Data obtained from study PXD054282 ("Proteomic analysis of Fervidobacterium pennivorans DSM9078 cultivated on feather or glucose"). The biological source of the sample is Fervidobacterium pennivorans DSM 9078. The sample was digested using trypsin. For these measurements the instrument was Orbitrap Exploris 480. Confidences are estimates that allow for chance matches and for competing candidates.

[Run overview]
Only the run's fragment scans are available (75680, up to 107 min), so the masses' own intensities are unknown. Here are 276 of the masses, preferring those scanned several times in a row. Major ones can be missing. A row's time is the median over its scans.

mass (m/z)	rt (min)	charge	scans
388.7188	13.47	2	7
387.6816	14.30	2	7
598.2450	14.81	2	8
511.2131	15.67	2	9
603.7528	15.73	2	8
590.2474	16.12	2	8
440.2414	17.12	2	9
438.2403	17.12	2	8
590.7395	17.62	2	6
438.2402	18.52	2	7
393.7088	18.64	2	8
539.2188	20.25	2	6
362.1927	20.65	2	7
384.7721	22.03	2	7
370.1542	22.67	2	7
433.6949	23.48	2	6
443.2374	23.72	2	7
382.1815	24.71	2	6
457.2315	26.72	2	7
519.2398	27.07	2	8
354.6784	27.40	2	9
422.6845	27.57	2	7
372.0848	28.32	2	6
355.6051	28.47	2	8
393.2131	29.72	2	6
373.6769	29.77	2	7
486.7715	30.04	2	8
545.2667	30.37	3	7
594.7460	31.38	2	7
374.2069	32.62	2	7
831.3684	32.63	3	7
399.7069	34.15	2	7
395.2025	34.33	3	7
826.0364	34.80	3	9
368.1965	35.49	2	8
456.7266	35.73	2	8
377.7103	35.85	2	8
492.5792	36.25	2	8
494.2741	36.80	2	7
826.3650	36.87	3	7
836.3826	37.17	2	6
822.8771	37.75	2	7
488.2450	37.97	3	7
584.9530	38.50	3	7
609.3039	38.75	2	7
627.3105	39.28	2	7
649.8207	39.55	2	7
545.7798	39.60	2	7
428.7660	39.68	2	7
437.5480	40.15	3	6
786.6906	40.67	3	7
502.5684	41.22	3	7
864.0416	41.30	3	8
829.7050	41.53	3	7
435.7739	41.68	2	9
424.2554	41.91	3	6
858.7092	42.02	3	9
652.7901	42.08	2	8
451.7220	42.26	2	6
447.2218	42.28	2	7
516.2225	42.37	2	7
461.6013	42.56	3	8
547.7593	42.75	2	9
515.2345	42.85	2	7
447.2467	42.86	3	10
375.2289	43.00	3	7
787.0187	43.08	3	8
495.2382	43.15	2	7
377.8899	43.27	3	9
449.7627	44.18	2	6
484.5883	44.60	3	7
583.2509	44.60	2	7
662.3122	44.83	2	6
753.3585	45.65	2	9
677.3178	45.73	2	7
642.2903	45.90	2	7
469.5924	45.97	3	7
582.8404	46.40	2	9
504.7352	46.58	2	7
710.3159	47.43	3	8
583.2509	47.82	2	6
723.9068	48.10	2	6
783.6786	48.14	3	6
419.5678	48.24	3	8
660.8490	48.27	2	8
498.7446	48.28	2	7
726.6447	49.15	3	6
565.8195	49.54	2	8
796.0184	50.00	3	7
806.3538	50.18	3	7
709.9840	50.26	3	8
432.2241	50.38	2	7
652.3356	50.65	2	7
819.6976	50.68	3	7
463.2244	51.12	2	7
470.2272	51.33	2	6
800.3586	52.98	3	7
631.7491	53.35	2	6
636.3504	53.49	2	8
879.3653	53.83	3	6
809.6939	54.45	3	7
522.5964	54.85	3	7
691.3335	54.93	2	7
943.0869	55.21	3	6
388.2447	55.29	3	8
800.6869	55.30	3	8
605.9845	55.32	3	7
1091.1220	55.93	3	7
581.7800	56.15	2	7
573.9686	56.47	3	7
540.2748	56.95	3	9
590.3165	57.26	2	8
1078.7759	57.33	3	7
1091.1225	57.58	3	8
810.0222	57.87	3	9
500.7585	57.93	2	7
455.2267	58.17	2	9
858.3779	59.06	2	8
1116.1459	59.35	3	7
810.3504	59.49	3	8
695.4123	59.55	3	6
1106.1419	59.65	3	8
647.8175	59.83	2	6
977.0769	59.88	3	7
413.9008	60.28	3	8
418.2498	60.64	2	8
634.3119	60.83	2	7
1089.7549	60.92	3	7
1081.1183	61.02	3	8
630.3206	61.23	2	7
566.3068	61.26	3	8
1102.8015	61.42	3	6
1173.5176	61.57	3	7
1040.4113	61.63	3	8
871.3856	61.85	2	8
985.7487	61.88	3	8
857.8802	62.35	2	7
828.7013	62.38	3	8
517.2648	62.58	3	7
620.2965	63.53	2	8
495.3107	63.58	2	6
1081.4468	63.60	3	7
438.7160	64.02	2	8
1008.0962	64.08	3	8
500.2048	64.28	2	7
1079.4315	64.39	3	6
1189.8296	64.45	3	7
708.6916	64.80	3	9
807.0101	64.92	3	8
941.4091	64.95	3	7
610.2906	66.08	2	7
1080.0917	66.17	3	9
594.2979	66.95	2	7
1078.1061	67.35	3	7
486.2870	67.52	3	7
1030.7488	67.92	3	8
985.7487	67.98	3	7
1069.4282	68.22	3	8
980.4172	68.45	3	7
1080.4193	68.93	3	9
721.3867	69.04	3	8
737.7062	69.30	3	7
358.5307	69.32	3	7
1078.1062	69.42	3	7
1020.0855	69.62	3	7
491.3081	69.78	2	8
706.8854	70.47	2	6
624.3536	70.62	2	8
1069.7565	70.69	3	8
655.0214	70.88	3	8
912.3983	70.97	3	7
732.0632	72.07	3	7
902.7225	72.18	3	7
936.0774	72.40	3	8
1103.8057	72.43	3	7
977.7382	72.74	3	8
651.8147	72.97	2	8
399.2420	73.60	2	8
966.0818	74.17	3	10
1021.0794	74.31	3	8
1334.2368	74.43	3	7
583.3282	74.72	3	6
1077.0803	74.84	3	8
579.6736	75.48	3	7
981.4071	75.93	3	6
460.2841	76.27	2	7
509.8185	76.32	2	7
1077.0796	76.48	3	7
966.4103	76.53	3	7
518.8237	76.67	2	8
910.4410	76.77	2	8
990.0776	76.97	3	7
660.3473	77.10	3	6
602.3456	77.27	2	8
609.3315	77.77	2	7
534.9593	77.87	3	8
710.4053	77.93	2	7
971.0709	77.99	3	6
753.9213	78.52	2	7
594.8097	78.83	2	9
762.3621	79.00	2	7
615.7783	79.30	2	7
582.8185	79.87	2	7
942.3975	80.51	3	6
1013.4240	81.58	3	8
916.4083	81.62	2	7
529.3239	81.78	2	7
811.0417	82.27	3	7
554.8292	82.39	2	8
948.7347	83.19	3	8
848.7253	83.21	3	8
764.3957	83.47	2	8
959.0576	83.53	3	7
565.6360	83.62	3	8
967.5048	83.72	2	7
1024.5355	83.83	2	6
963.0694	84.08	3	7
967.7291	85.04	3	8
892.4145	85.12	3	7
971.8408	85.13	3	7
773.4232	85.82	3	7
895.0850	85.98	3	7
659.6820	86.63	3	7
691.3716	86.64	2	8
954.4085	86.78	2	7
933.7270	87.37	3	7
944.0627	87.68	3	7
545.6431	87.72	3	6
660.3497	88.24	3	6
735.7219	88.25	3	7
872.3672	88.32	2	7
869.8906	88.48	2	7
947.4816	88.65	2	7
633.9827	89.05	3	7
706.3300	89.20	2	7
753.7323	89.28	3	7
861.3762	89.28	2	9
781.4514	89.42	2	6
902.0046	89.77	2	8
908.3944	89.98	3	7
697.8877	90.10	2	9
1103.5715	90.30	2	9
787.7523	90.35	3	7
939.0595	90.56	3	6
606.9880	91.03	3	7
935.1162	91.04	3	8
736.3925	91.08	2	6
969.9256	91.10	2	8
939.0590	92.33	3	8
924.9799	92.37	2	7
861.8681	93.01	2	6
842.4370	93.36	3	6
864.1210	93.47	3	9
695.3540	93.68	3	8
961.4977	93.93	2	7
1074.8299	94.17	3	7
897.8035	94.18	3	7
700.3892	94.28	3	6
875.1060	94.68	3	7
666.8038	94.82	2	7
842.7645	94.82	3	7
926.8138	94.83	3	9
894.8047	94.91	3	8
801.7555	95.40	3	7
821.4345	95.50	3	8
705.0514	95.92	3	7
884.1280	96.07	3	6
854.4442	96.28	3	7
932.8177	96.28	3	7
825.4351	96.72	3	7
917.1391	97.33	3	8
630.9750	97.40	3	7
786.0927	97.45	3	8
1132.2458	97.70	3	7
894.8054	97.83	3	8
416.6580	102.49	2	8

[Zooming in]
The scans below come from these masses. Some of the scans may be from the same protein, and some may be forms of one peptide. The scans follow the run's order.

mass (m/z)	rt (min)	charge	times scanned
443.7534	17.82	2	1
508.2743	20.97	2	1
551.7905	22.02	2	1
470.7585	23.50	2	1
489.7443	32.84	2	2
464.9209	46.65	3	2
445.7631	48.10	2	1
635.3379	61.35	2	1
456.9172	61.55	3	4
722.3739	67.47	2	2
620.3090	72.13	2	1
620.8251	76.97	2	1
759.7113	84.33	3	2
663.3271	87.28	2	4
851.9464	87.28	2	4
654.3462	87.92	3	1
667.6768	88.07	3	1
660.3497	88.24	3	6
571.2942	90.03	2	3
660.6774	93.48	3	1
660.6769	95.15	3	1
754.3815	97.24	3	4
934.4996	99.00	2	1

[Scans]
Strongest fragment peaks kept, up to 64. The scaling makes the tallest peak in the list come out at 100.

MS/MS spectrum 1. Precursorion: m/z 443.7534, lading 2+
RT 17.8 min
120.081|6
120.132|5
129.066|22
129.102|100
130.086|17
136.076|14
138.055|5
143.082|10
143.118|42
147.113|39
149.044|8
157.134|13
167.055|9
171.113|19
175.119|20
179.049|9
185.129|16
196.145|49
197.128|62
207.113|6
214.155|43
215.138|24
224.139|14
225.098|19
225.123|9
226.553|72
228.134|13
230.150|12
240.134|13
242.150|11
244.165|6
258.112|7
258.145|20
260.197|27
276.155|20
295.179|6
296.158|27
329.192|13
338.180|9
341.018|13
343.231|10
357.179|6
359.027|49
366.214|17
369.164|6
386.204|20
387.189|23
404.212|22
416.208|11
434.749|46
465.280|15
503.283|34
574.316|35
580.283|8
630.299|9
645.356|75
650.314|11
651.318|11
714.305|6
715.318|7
Putative peptide: QIAAVQEK, probability 0.99
Protein: Uncharacterized protein (Ferpe_1916, H9UEM2)
Peaks accounted for:
mz,ion
129.102,y1-H2O
130.086,y1-NH3
147.113,y1
214.155,a2
224.139,b2-H2O
225.123,b2-NH3
242.150,b2
258.145,y2-H2O
276.155,y2
295.179,b3-H2O
296.158,b3-NH3
357.179,int(VQE)
366.214,b4-H2O
386.204,y3-H2O
387.189,y3-NH3
404.212,y3
434.749,p-H2O^2
465.280,b5-H2O
503.283,y4
574.316,y5
645.356,y6

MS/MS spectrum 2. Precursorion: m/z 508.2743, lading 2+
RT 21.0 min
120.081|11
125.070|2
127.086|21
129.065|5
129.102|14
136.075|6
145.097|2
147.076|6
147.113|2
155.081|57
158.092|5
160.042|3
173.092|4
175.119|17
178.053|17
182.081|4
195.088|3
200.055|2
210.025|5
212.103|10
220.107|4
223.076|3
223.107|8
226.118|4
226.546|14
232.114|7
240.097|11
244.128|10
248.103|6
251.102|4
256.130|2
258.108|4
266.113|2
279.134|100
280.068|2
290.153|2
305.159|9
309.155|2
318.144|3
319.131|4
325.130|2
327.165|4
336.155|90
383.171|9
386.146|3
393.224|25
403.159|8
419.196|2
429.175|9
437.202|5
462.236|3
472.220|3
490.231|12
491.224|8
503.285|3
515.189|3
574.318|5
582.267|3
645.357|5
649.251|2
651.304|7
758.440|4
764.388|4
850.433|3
Relative to scan 1, the neutral mass is about 129.04 Da heavier. Recurring here: that scan's y1, y4, y5 and y6.
Putative peptide: EQIAAVQEK, probability 0.75
Protein: Uncharacterized protein (Ferpe_1916, H9UEM2), if the peptide is right
Peaks accounted for:
mz,ion
129.102,y1-H2O
147.113,y1
240.097,b2-H2O
258.108,b2
503.285,y4
574.318,y5
645.357,y6
758.440,y7

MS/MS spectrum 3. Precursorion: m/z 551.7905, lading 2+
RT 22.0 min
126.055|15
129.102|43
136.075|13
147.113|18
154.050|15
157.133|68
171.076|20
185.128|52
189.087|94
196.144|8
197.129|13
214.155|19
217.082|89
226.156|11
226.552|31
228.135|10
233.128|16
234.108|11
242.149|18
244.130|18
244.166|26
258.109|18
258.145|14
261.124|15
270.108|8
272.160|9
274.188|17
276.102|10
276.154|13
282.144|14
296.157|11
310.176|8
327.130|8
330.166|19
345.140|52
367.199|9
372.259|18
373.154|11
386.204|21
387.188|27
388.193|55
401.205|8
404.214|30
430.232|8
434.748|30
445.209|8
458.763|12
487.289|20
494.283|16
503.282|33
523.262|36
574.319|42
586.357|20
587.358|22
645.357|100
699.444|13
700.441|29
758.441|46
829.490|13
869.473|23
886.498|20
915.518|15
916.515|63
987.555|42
Compared with scan 1, the neutral mass is about 216.07 Da heavier. Shared peaks include scan 1's y1, y2, y3, y4, y5 and y6.
Putative peptide: SEQIAAVQEK, probability 0.99
Protein: Uncharacterized protein (Ferpe_1916, H9UEM2)
Peaks accounted for:
mz,ion
129.102,y1-H2O
147.113,y1
157.133,int(IA-CO)
185.128,int(IA)
189.087,a2
214.155,int(QI-CO)
217.082,b2
228.135,int(VQ)
242.149,int(QI)
258.109,int(EQ)
258.145,y2-H2O
276.154,y2
327.130,b3-H2O
345.140,b3
386.204,y3-H2O
387.188,y3-NH3
404.214,y3
434.748,y8-H2O^2
503.282,y4
574.319,y5
645.357,y6
758.441,y7
869.473,y8-NH3
886.498,y8

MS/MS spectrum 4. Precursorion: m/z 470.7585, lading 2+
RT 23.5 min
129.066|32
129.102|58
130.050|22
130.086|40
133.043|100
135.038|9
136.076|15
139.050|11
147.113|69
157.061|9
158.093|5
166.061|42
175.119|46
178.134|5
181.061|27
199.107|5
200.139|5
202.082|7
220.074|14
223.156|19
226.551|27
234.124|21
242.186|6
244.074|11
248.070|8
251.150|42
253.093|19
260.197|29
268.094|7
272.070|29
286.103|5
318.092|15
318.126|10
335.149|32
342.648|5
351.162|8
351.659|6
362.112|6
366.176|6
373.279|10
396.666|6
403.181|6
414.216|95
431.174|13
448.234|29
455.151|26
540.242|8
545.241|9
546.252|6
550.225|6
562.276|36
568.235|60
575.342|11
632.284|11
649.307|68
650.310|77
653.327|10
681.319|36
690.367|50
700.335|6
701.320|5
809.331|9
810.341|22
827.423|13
Putative peptide: IHDSDILK, probability 0.99
Protein: Uncharacterized protein (Ferpe_1916, H9UEM2)
Peaks accounted for:
mz,ion
129.102,y1-H2O
130.086,y1-NH3
147.113,y1
223.156,a2
242.186,y2-H2O
251.150,b2
260.197,y2
318.092,int(DSD)
366.176,b3
373.279,y3
414.216,y7^2
431.174,int(DSDI)
455.151,int(HDSD)
540.242,a5
550.225,b5-H2O
568.235,b5
575.342,y5
653.327,a6
681.319,b6
690.367,y6
827.423,y7

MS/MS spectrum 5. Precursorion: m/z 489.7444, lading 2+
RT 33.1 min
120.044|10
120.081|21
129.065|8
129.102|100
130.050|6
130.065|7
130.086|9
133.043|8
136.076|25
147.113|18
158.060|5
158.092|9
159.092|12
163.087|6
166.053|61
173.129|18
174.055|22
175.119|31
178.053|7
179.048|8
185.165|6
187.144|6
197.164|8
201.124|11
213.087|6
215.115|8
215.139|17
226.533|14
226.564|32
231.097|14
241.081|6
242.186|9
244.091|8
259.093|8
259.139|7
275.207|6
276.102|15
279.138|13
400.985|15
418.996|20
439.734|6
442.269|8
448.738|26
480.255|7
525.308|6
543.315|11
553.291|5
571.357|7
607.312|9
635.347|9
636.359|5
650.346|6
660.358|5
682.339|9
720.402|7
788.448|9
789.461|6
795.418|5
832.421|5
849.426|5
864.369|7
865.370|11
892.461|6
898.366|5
Putative peptide: EEIKAELM[Oxidation], probability 0.99
Protein: Uncharacterized protein (Ferpe_1916, H9UEM2)
Peaks accounted for:
mz,ion
166.053,y1
215.139,y2-CH4SO
231.097,a2
241.081,b2-H2O
259.093,b2
279.138,y2
543.315,y5-CH4SO
607.312,y5
682.339,b6-H2O
720.402,y6
795.418,b7-H2O

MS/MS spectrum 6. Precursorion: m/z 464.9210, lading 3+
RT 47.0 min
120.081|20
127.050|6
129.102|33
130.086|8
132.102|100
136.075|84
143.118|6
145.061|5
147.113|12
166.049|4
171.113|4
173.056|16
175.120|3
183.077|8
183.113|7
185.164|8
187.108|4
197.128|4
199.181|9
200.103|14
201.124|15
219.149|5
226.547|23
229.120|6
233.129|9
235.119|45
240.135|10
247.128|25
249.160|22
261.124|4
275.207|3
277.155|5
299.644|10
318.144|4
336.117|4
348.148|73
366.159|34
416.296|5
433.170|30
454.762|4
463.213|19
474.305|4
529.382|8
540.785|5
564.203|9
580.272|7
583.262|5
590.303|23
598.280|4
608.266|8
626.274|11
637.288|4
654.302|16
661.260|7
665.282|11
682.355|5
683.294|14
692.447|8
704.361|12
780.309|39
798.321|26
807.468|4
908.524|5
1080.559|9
Putative peptide: AQIGDTDYLLRK, probability 0.99
Protein: Uncharacterized protein (Ferpe_1916, H9UEM2)
Peaks accounted for:
mz,ion
129.102,y1-H2O
130.086,y1-NH3
136.075,Imm-Y
147.113,y1
183.077,b2-NH3
200.103,b2
416.296,y3
454.762,y7^2
529.382,y4
540.785,y9^2
683.294,b7-H2O
692.447,y5
807.468,y6
908.524,y7
1080.559,y9

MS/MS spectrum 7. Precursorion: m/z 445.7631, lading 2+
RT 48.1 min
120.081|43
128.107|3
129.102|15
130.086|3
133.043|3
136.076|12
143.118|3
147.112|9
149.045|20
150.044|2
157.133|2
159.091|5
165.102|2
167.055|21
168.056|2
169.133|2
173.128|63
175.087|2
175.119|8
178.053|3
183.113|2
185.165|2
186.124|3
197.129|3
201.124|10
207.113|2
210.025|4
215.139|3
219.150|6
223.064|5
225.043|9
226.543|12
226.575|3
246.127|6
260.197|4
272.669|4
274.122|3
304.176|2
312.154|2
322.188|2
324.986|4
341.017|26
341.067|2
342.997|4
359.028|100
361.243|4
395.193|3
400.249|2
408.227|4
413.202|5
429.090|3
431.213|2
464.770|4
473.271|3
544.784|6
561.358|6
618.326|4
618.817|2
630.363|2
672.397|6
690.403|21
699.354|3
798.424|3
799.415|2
Putative peptide: SIESLTLK, probability 0.98
Protein: Uncharacterized protein (Ferpe_1916, H9UEM2)
Peaks accounted for:
mz,ion
129.102,y1-H2O
130.086,y1-NH3
147.112,y1
173.128,a2
183.113,b2-H2O
201.124,b2
260.197,y2
272.669,y5-NH3^2
312.154,b3-H2O
361.243,y3
431.213,int(ESLT)
561.358,y5
672.397,y6-H2O
690.403,y6

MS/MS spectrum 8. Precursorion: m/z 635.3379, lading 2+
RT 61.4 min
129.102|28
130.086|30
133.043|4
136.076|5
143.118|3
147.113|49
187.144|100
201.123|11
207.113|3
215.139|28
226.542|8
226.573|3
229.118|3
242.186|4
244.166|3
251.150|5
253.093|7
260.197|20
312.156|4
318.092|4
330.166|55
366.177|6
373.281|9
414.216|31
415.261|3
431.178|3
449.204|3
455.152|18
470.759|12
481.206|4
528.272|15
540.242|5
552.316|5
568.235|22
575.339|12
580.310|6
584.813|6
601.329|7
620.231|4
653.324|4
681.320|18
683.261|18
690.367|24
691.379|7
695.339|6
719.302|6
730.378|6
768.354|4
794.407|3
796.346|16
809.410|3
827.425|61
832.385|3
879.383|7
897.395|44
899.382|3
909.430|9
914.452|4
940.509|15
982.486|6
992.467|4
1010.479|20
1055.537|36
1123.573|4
Against scan 4, the neutral mass is about 329.16 Da heavier. Recurring here: that scan's y1, y2, y3, y5, y6, y7 and y7^2. Moved by the same mass: scan 4's b2 to 580.310 (b5 here), b3 to 695.339 (b6 here), b5 to 897.395 (b8 here), b6 to 1010.479 (b9 here).
Putative peptide: TLDIHDSDILK, probability 0.99
Protein: Uncharacterized protein (Ferpe_1916, H9UEM2)
Peaks accounted for:
mz,ion
129.102,y1-H2O
130.086,y1-NH3
147.113,y1
187.144,a2
201.123,int(LD-CO)
215.139,b2
229.118,int(LD)
242.186,y2-H2O
251.150,int(IH)
253.093,int(HD)
260.197,y2
312.156,b3-H2O
318.092,int(DSD)
330.166,b3
366.177,int(DIH)
373.281,y3
414.216,y7^2
431.178,int(DSDI)
449.204,b8^2
455.152,int(HDSD)
470.759,y8^2
481.206,int(DIHD)
528.272,y9^2
552.316,a5
575.339,y5
580.310,b5
584.813,y10^2
690.367,y6
695.339,b6
809.410,y7-H2O
827.425,y7
879.383,b8-H2O
897.395,b8
940.509,y8
982.486,a9
992.467,b9-H2O
1010.479,b9
1055.537,y9
1123.573,b10

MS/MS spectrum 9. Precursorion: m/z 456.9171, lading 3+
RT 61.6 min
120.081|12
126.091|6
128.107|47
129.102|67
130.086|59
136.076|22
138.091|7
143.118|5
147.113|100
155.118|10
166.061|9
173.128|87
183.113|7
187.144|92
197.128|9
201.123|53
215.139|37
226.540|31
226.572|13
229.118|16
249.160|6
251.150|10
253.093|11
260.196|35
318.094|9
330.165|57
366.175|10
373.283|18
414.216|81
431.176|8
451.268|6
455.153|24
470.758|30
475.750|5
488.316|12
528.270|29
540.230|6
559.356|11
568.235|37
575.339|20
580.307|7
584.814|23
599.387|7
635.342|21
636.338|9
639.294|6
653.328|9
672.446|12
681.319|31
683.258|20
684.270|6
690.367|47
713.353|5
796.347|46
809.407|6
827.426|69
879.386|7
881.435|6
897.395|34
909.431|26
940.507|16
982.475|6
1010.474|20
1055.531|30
Relative to scan 8, the neutral mass is about 99.07 Da heavier. The peaks in common include that scan's y6, y7, y7^2, y8, y8^2, y9, y9^2 and y10^2.
Putative peptide: VTLDIHDSDILK, probability 0.99
Protein: Uncharacterized protein (Ferpe_1916, H9UEM2)
Peaks accounted for:
mz,ion
129.102,y1-H2O
130.086,y1-NH3
147.113,y1
173.128,a2
183.113,b2-H2O
187.144,y3^2
197.128,int(TL-H2O)
201.123,b2
215.139,int(TL)
229.118,int(LD)
251.150,int(IH)
253.093,int(HD)
260.196,y2
318.094,int(DSD)
330.165,int(TLD)
366.175,int(DIH)
373.283,y3
414.216,y7^2
431.176,int(DSDI)
455.153,int(HDSD)
470.758,y8^2
528.270,y9^2
575.339,y5
584.814,y10^2
635.342,y11^2
690.367,y6
809.407,y7-H2O
827.426,y7
881.435,b8
940.507,y8
1055.531,y9

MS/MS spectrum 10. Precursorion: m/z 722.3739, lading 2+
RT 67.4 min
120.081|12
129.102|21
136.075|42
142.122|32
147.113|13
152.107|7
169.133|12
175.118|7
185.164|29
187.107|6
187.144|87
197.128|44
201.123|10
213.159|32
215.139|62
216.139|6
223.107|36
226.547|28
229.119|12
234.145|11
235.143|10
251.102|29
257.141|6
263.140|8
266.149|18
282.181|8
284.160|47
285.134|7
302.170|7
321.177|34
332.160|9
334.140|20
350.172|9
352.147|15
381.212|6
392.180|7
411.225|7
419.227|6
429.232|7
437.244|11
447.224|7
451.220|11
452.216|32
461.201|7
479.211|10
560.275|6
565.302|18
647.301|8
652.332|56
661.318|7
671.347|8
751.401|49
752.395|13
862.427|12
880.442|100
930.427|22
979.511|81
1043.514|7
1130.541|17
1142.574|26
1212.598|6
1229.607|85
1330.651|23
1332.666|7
Putative peptide: ITSYVEVSLMSSK, probability 0.99
Protein: Uncharacterized protein (Ferpe_1916, H9UEM2)
Peaks accounted for:
mz,ion
129.102,y1-H2O
136.075,Imm-Y
147.113,y1
187.107,int(VS)
187.144,a2
197.128,b2-H2O
201.123,int(SL)
215.139,b2
223.107,int(SY-CO)
229.119,int(VE)
234.145,y2
235.143,int(YV-CO)
251.102,int(SY)
263.140,int(YV)
284.160,b3-H2O
302.170,b3
321.177,y3
332.160,int(SLM)
334.140,int(TSY-H2O)
350.172,int(SYV)
352.147,int(TSY)
392.180,int(YVE)
429.232,int(EVSL)
447.224,b4-H2O
451.220,int(TSYV)
452.216,y4
479.211,int(SYVE)
565.302,y5
652.332,y6
751.401,y7
862.427,y8-H2O
880.442,y8
979.511,y9
1142.574,y10
1229.607,y11
1330.651,y12

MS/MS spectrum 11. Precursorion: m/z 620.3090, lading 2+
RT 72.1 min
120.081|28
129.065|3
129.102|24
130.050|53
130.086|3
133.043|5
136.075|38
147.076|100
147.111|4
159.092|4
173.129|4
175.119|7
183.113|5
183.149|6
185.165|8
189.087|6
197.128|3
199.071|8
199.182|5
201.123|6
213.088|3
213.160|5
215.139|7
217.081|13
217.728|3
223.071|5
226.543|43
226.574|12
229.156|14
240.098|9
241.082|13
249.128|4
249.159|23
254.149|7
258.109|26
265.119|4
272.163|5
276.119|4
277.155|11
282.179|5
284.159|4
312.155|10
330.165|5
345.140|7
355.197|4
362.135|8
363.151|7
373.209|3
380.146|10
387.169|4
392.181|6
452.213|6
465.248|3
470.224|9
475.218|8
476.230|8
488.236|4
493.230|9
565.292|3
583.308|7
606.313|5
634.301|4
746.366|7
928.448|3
Putative peptide: IYDTLGTLSEQ, probability 0.99
Protein: Uncharacterized protein (Ferpe_1916, H9UEM2)
Peaks accounted for:
mz,ion
129.065,y1-H2O
130.050,y1-NH3
136.075,Imm-Y
147.076,y1
173.129,int(LS-CO)
183.113,int(LS-H2O)
189.087,int(DT-CO)
197.128,int(TL-H2O)
199.071,int(DT-H2O)
201.123,int(LS)
215.139,int(TL)
217.081,int(DT)
249.159,a2
254.149,int(TLG-H2O)
258.109,y2-H2O
272.163,int(TLG)
276.119,y2
277.155,b2
312.155,int(DTL-H2O)
330.165,int(DTL)
345.140,y3-H2O
362.135,int(YDT-H2O)
363.151,y3
373.209,int(TLGT)
380.146,int(YDT)
392.181,b3
475.218,b4-H2O
476.230,y4
493.230,b4
606.313,b5
634.301,y6
746.366,b7-H2O

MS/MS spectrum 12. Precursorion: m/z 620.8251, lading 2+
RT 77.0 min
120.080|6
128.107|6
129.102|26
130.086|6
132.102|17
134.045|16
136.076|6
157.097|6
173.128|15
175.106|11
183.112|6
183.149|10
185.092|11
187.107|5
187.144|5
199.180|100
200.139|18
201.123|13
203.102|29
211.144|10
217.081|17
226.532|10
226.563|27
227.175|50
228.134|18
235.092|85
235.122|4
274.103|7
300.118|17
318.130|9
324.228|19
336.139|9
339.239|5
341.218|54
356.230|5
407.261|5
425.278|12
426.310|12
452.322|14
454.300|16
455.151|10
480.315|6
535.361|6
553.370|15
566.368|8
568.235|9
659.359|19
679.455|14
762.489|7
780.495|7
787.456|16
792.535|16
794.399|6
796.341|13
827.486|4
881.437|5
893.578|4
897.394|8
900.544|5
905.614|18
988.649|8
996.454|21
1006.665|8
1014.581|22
Against scan 9, the neutral mass is about 128.09 Da lighter. Shared peaks include scan 9's b2 and b8. Moved by the same mass: that scan's y2 to 132.102 (y1 here).
Putative peptide: VTLDIHDSDIL, probability 0.80
Protein: Uncharacterized protein (Ferpe_1916, H9UEM2), if the peptide is right
Peaks accounted for:
mz,ion
132.102,y1
173.128,a2
183.112,b2-H2O
201.123,b2
227.175,y2-H2O
794.399,b7
881.437,b8
996.454,b9

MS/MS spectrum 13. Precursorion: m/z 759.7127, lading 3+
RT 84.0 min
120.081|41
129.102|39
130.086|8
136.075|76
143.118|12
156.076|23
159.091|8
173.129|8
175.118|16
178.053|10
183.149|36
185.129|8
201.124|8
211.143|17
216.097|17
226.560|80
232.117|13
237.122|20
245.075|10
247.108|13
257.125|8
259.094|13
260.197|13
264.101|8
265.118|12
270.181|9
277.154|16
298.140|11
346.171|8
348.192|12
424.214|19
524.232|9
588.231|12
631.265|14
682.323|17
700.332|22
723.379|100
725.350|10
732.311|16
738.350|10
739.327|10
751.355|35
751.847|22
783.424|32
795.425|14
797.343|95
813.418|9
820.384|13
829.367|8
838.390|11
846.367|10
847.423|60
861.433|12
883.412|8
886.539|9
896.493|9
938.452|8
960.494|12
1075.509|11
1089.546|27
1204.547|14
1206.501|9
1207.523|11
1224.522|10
Putative peptide: EEIKAELM[Oxidation]DEILPM[Oxidation]LDDIK, probability 0.90
Protein: Uncharacterized protein (Ferpe_1916, H9UEM2)
Peaks accounted for:
mz,ion
129.102,y1-H2O
130.086,y1-NH3
259.094,b2
260.197,y2
277.154,b5-H2O^2
424.214,y7^2
783.424,y7-CH4SO
795.425,b7-H2O
847.423,y7
960.494,y8
1075.509,b9
1204.547,b10

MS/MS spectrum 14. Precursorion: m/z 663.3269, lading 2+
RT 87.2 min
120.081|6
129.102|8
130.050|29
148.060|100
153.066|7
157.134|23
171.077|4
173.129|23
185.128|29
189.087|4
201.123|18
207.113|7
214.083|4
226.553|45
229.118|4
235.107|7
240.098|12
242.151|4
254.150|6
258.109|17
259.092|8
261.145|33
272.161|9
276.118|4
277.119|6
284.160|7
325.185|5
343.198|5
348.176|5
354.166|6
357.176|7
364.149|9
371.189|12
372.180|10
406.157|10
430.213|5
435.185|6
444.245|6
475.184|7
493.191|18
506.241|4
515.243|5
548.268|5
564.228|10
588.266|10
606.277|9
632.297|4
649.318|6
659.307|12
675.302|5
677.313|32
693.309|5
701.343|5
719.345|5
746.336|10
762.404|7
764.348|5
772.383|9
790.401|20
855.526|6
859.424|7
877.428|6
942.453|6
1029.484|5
Putative peptide: LASFEEISTSIE, probability 0.99
Protein: Uncharacterized protein (Ferpe_1916, H9UEM2)
Peaks accounted for:
mz,ion
120.081,Imm-F
130.050,y1-H2O
148.060,y1
157.134,a2
171.077,int(ST-H2O)
173.129,int(IS-CO)
185.128,b2
189.087,int(ST)
201.123,int(IS)
207.113,int(SF-CO)
235.107,int(SF)
254.150,b3-H2O
258.109,int(STS-H2O)
259.092,int(EE)
261.145,y2
272.161,b3
276.118,int(STS)
277.119,int(FE)
348.176,y3
364.149,int(SFE)
406.157,int(FEE)
435.185,int(ASFE)
493.191,int(SFEE)
548.268,b5
649.318,a6
659.307,b6-H2O
677.313,b6
762.404,a7
772.383,b7-H2O
790.401,b7
859.424,b8-H2O
877.428,b8

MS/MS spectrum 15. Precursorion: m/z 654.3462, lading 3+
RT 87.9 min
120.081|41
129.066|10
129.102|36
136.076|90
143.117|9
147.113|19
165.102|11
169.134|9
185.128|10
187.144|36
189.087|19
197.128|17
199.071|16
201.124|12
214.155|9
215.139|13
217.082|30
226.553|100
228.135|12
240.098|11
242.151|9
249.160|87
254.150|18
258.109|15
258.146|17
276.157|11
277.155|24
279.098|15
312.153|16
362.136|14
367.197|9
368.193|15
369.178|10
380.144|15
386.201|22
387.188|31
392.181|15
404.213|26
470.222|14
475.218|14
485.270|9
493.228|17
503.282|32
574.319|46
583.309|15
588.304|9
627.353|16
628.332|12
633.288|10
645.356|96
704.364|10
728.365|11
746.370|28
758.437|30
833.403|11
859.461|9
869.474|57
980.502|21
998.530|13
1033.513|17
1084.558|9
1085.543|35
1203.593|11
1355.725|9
Against scan 11, this peptide measures about 721.41 Da heavier. The peaks in common include that scan's b2, b3 and b4. Moved by the same mass: that scan's y6 to 1355.725 (y13 here).
Putative peptide: IYDTLGT[Dehydrated]LSEQIAAVQEK, probability 0.70; or IYDTLGTLSE[Dehydrated]QIAAVQEK, probability 0.10; or IYDTLGTLS[Dehydrated]EQIAAVQEK, probability 0.05
Protein: Uncharacterized protein (Ferpe_1916, H9UEM2)
Peaks accounted for (first sequence):
mz,ion
129.102,y1-H2O
136.076,Imm-Y
147.113,y1
169.134,int(T[Dehydrated]L-CO)
185.128,int(IA)
187.144,int(TL-CO)
189.087,int(DT-CO)
197.128,int(T[Dehydrated]L)
199.071,int(DT-H2O)
201.124,int(LS)
214.155,int(QI-CO)
215.139,int(TL)
217.082,int(DT)
228.135,int(VQ)
240.098,int(EQ-H2O)
242.151,int(QI)
249.160,a2
254.150,int(LGT[Dehydrated])
258.109,int(EQ)
258.146,y2-H2O
276.157,y2
277.155,b2
279.098,int(YD)
362.136,int(YDT-H2O)
380.144,int(YDT)
386.201,y3-H2O
387.188,y3-NH3
392.181,b3
404.213,y3
475.218,b4-H2O
485.270,y4-H2O
493.228,b4
503.282,y4
574.319,y5
588.304,b5-H2O
627.353,y6-H2O
628.332,y6-NH3
645.356,y6
728.365,b7-H2O
746.370,b7
758.437,y7
859.461,b8
869.474,y8-NH3
1084.558,y10-H2O
1085.543,y10-NH3
1203.593,b11
1355.725,y13

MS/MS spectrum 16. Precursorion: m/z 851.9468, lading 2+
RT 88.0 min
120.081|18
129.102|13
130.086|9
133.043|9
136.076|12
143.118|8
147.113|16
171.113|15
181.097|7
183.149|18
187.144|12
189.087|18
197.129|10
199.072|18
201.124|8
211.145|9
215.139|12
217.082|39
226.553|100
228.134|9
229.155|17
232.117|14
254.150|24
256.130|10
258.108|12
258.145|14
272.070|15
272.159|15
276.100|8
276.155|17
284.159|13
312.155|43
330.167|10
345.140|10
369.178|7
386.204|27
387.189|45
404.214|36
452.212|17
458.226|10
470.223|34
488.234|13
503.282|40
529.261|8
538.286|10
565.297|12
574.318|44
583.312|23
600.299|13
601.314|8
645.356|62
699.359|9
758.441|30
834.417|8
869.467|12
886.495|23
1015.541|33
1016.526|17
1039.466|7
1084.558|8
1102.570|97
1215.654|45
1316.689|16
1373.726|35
Against scan 3, the neutral mass is about 600.31 Da heavier. Recurring here: that scan's y1, y2, y3, y4, y5, y6, y7 and y8.
Putative peptide: DTLGTLSEQIAAVQEK, probability 0.99
Protein: Uncharacterized protein (Ferpe_1916, H9UEM2)
Peaks accounted for:
mz,ion
129.102,y1-H2O
130.086,y1-NH3
143.118,int(LG-CO)
147.113,y1
171.113,int(LG)
187.144,int(TL-CO)
189.087,a2
197.129,int(TL-H2O)
199.072,b2-H2O
201.124,int(LS)
215.139,int(TL)
217.082,b2
228.134,int(VQ)
254.150,int(TLG-H2O)
258.108,int(EQ)
258.145,y2-H2O
272.159,int(TLG)
276.155,y2
312.155,b3-H2O
330.167,b3
345.140,int(SEQ)
369.178,b4-H2O
386.204,y3-H2O
387.189,b4
404.214,y3
458.226,int(LSEQ)
470.223,b5-H2O
488.234,b5
503.282,y4
574.318,y5
583.312,b6-H2O
601.314,b6
645.356,y6
758.441,y7
869.467,y8-NH3
886.495,y8
1015.541,y9
1084.558,y10-H2O
1102.570,y10
1215.654,y11
1316.689,y12
1373.726,y13

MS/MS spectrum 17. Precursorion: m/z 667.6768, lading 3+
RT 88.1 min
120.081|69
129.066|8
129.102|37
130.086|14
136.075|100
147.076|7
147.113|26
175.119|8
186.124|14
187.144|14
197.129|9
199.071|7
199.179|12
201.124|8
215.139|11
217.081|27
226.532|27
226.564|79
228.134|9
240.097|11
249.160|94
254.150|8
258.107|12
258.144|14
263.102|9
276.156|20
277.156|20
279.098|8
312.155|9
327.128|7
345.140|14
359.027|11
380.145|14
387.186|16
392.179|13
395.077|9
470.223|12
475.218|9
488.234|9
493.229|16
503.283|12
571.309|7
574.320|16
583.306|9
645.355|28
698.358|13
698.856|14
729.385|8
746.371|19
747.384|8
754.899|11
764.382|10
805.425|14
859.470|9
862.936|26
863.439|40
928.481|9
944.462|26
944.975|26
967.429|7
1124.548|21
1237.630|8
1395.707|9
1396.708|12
Compared with scan 16, this peptide measures about 298.13 Da heavier. The peaks in common include scan 16's y1, y2, y4, y5 and y6.
Putative peptide: IYDTLGTLSEQIAAVQEK + a sodium ion in place of a proton (+21.982 Da) (site open), probability 0.90
Protein: Uncharacterized protein (Ferpe_1916, H9UEM2)
Peaks accounted for:
mz,ion
129.102,y1-H2O
130.086,y1-NH3
136.075,Imm-Y
147.113,y1
187.144,int(TL-CO)
197.129,int(TL-H2O)
199.071,int(DT-H2O)
201.124,int(LS)
215.139,int(TL)
217.081,int(DT)
228.134,int(VQ)
240.097,int(QE-H2O)
249.160,a2
258.107,int(QE)
258.144,y2-H2O
276.156,y2
277.156,b2
279.098,int(YD)
380.145,int(YDT)
387.186,y3-NH3
392.179,b3
475.218,b4-H2O
493.229,b4
503.283,y4
574.320,y5
645.355,y6
698.358,y13^2
698.856,y13^2 iso1
746.371,b7-H2O
754.899,y14^2
764.382,b7
805.425,y15^2
862.936,y16^2
863.439,y16^2 iso1
944.462,y17^2
1124.548,y10
1237.630,y11
1395.707,y13
1396.708,y13 iso1

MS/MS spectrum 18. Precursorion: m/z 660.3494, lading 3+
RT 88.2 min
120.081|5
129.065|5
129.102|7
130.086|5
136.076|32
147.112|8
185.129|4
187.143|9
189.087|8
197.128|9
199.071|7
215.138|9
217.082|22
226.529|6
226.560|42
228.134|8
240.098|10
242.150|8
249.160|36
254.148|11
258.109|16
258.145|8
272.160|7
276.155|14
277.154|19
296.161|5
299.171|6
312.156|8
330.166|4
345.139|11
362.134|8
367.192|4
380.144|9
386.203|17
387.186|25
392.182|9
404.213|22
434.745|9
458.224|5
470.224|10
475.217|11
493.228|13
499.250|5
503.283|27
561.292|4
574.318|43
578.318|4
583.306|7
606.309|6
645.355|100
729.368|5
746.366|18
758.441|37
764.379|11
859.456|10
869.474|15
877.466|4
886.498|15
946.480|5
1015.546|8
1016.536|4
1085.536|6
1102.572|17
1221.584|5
Against scan 17, this peptide measures about 21.98 Da lighter. Recurring here: that scan's b3, b4, b7, y1, y2, y4, y5 and y6. Shifted by that mass: scan 17's y10 to 1102.572.
Putative peptide: IYDTLGTLSEQIAAVQEK, probability 0.99
Protein: Uncharacterized protein (Ferpe_1916, H9UEM2)
Peaks accounted for:
mz,ion
129.102,y1-H2O
130.086,y1-NH3
136.076,Imm-Y
147.112,y1
185.129,int(IA)
187.143,int(TL-CO)
189.087,int(DT-CO)
197.128,int(TL-H2O)
199.071,int(DT-H2O)
215.138,int(TL)
217.082,int(DT)
228.134,int(VQ)
240.098,int(EQ-H2O)
242.150,int(QI)
249.160,a2
254.148,int(TLG-H2O)
258.109,int(EQ)
258.145,y2-H2O
272.160,int(TLG)
276.155,y2
277.154,b2
299.171,int(AVQ)
312.156,int(DTL-H2O)
330.166,int(DTL)
345.139,int(SEQ)
362.134,int(YDT-H2O)
380.144,int(YDT)
386.203,y3-H2O
387.186,y3-NH3
392.182,b3
404.213,y3
434.745,y8-H2O^2
458.224,int(LSEQ)
475.217,b4-H2O
493.228,b4
503.283,y4
574.318,y5
578.318,a5
606.309,b5
645.355,y6
746.366,b7-H2O
758.441,y7
764.379,b7
859.456,b8-H2O
869.474,y8-NH3
877.466,b8
886.498,y8
946.480,b9-H2O
1015.546,y9
1085.536,y10-NH3
1102.572,y10

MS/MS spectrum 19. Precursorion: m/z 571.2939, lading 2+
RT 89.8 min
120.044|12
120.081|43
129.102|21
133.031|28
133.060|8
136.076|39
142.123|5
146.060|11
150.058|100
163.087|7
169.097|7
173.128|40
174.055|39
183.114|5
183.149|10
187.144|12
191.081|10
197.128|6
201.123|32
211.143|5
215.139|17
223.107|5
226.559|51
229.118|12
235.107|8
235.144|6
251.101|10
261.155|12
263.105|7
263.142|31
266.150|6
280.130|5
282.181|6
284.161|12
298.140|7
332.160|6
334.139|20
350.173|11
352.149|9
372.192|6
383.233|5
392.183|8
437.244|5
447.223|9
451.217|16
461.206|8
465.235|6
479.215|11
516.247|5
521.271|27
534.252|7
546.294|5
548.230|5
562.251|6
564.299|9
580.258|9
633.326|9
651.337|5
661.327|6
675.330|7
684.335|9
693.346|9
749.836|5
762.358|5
Compared with scan 10, this peptide measures about 302.16 Da lighter. Recurring here: scan 10's b2. Moved by the same mass: scan 10's y4 to 150.058 (y1 here), y5 to 263.142 (y2 here), y6 to 350.173 (y3 here).
Putative peptide: ITSYVEVSLM, probability 0.99
Protein: Uncharacterized protein (Ferpe_1916, H9UEM2)
Peaks accounted for:
mz,ion
136.076,Imm-Y
150.058,y1
187.144,a2
197.128,b2-H2O
215.139,b2
263.142,y2
284.161,b3-H2O
332.160,y3-H2O
334.139,int(TSY-H2O)
350.173,y3
352.149,int(TSY)
392.183,int(YVE)
447.223,b4-H2O
451.217,int(TSYV)
465.235,b4
479.215,int(SYVE)
546.294,b5-H2O
564.299,b5
675.330,b6-H2O
693.346,b6

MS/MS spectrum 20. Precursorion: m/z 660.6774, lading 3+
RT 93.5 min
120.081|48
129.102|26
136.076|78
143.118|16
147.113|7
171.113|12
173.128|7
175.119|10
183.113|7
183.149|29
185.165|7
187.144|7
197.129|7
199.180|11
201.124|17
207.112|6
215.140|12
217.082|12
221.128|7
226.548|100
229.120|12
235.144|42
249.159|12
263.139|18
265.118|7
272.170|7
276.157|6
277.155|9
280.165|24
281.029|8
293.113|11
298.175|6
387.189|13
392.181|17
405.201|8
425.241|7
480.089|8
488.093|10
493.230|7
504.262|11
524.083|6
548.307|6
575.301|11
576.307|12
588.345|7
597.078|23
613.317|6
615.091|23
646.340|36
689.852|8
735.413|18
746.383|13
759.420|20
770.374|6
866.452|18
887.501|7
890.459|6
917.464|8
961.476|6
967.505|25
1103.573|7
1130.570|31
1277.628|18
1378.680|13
Against scan 18, this peptide measures about 0.98 Da heavier. Shared peaks include scan 18's b2, b3, b4, y1 and y2. Moved by the same mass: scan 18's y3 to 405.201, y4 to 504.262, y5 to 575.301, y6 to 646.340, y7 to 759.420.
Putative peptide: IYDTLGTLSEQIAAVQ[Deamidated]EK, probability 0.99
Protein: Uncharacterized protein (Ferpe_1916, H9UEM2)
Peaks accounted for:
mz,ion
129.102,y1-H2O
136.076,Imm-Y
147.113,y1
249.159,a2
276.157,y2
277.155,b2
387.189,y3-H2O
392.181,b3
405.201,y3
493.230,b4
504.262,y4
575.301,y5
646.340,y6
746.383,b7-H2O
759.420,y7
887.501,y8
1103.573,y10

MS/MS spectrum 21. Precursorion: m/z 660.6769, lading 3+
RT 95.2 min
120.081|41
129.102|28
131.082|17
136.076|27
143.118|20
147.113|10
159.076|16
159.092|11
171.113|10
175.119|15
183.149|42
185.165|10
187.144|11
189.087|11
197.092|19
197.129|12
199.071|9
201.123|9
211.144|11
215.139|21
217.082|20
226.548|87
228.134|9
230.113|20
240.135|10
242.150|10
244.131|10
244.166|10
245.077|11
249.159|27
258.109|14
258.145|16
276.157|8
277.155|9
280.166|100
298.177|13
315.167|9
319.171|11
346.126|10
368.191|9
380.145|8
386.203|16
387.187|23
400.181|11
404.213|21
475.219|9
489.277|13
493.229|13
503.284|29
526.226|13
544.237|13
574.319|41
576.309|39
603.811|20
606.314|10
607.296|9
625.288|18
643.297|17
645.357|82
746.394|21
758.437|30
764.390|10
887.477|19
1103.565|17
Same precursor as scan 20, but 2 min later. A modification may sit on another residue here, which would move the fragments between the two sites. The peaks in common include scan 20's b2, b4, y1, y2 and y10.
Putative peptide: IYDTLGTLSEQ[Deamidated]IAAVQEK, probability 0.99
Protein: Uncharacterized protein (Ferpe_1916, H9UEM2)
Peaks accounted for:
mz,ion
129.102,y1-H2O
136.076,Imm-Y
147.113,y1
242.150,int(AAV)
249.159,a2
258.145,y2-H2O
276.157,y2
277.155,b2
346.126,int(SEQ[Deamidated])
380.145,int(YDT)
386.203,y3-H2O
387.187,y3-NH3
404.213,y3
475.219,b4-H2O
493.229,b4
503.284,y4
574.319,y5
606.314,b5
645.357,y6
758.437,y7
764.390,b7
887.477,y8
1103.565,y10

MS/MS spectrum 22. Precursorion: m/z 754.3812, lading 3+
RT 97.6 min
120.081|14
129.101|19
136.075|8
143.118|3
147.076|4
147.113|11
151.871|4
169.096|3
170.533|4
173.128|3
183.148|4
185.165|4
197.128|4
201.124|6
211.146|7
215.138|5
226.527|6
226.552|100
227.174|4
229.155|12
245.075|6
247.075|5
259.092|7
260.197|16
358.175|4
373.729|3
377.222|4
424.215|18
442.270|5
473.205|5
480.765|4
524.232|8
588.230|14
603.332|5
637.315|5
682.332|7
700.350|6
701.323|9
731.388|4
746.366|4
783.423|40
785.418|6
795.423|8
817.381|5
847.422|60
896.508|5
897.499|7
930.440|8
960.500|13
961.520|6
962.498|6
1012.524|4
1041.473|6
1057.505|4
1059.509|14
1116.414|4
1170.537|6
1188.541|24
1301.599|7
Compared with scan 13, this peptide measures about 15.99 Da lighter. Recurring here: scan 13's b2, y2, y7, y7^2 and y8. Shifted by that mass: scan 13's b9 to 1059.509, b10 to 1188.541.
Putative peptide: EEIKAELMDEILPM[Oxidation]LDDIK, probability 0.99
Protein: Uncharacterized protein (Ferpe_1916, H9UEM2)
Peaks accounted for:
mz,ion
129.101,y1-H2O
147.113,y1
259.092,b2
260.197,y2
424.215,y7^2
473.205,int(PM[Oxidation]LD)
588.230,int(PM[Oxidation]LDD)
603.332,y5
700.350,b6
783.423,y7-CH4SO
795.423,b7-H2O
847.422,y7
896.508,y8-CH4SO
960.500,y8
1059.509,b9
1170.537,b10-H2O
1188.541,b10

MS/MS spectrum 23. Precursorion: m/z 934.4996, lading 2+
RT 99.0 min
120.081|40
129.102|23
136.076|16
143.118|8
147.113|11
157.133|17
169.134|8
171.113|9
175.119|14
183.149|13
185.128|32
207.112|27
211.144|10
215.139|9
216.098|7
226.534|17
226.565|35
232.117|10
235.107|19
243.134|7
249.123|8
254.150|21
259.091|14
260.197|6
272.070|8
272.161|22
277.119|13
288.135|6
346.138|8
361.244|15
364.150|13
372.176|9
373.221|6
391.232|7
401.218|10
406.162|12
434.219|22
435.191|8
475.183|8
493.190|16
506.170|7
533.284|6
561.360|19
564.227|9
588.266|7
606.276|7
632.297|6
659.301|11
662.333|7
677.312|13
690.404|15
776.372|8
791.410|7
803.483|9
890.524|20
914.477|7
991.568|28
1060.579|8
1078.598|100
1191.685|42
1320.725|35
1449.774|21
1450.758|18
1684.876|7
Against scan 14, the neutral mass is about 542.35 Da heavier. Recurring here: scan 14's b2, b3 and b6. Moved by the same mass: that scan's y1 to 690.404 (y6 here), y2 to 803.483 (y7 here), y3 to 890.524 (y8 here).
Putative peptide: LASFEEISTSIESLTLK, probability 0.99
Protein: Uncharacterized protein (Ferpe_1916, H9UEM2)
Peaks accounted for:
mz,ion
120.081,Imm-F
129.102,y1-H2O
147.113,y1
157.133,a2
185.128,b2
207.112,int(SF-CO)
215.139,int(LT)
235.107,int(SF)
243.134,int(EI)
249.123,int(FE-CO)
254.150,b3-H2O
259.091,int(EE)
260.197,y2
272.161,b3
277.119,int(FE)
346.138,int(SFE-H2O)
361.244,y3
364.150,int(SFE)
372.176,int(EEI)
401.218,b4-H2O
406.162,int(FEE)
493.190,int(SFEE)
561.360,y5
659.301,b6-H2O
677.312,b6
690.404,y6
803.483,y7
890.524,y8
991.568,y9
1060.579,y10-H2O
1078.598,y10
1191.685,y11
1320.725,y12
1449.774,y13

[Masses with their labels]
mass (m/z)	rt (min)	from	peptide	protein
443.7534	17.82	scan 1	QIAAVQEK	Uncharacterized protein (H9UEM2)
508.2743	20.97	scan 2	EQIAAVQEK (uncertain)	Uncharacterized protein (H9UEM2), if the peptide is right
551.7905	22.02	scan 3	SEQIAAVQEK	Uncharacterized protein (H9UEM2)
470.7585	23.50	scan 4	IHDSDILK	Uncharacterized protein (H9UEM2)
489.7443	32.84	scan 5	EEIKAELM[Oxidation]	Uncharacterized protein (H9UEM2)
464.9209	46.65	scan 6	AQIGDTDYLLRK	Uncharacterized protein (H9UEM2)
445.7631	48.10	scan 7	SIESLTLK	Uncharacterized protein (H9UEM2)
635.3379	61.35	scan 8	TLDIHDSDILK	Uncharacterized protein (H9UEM2)
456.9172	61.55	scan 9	VTLDIHDSDILK	Uncharacterized protein (H9UEM2)
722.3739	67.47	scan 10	ITSYVEVSLMSSK	Uncharacterized protein (H9UEM2)
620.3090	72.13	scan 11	IYDTLGTLSEQ	Uncharacterized protein (H9UEM2)
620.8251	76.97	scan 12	VTLDIHDSDIL (uncertain)	Uncharacterized protein (H9UEM2), if the peptide is right
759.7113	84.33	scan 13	EEIKAELM[Oxidation]DEILPM[Oxidation]LDDIK	Uncharacterized protein (H9UEM2)
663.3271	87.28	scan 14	LASFEEISTSIE	Uncharacterized protein (H9UEM2)
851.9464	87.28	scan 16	DTLGTLSEQIAAVQEK	Uncharacterized protein (H9UEM2)
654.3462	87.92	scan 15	IYDTLGT[Dehydrated]LSEQIAAVQEK (site uncertain)	Uncharacterized protein (H9UEM2)
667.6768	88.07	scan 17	IYDTLGTLSEQIAAVQEK with a sodium ion in place of a proton (+21.982 Da) (unlocalised)	Uncharacterized protein (H9UEM2)
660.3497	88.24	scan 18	IYDTLGTLSEQIAAVQEK	Uncharacterized protein (H9UEM2)
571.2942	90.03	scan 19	ITSYVEVSLM	Uncharacterized protein (H9UEM2)
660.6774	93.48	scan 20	IYDTLGTLSEQIAAVQ[Deamidated]EK	Uncharacterized protein (H9UEM2)
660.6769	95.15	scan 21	IYDTLGTLSEQ[Deamidated]IAAVQEK	Uncharacterized protein (H9UEM2)
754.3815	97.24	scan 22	EEIKAELMDEILPM[Oxidation]LDDIK	Uncharacterized protein (H9UEM2)
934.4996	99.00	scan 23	LASFEEISTSIESLTLK	Uncharacterized protein (H9UEM2)

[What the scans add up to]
- Scans 1, 3, 4, 5, 6, 7, 8, 9, 10, 11, 13, 14, 15, 16, 17, 18, 19, 20, 21, 22 and 23: 16 peptides of Uncharacterized protein (Ferpe_1916, H9UEM2). These scans cover residues 104-182 and 232-243 of its 302 residues. Scans 2 and 12 may belong here too.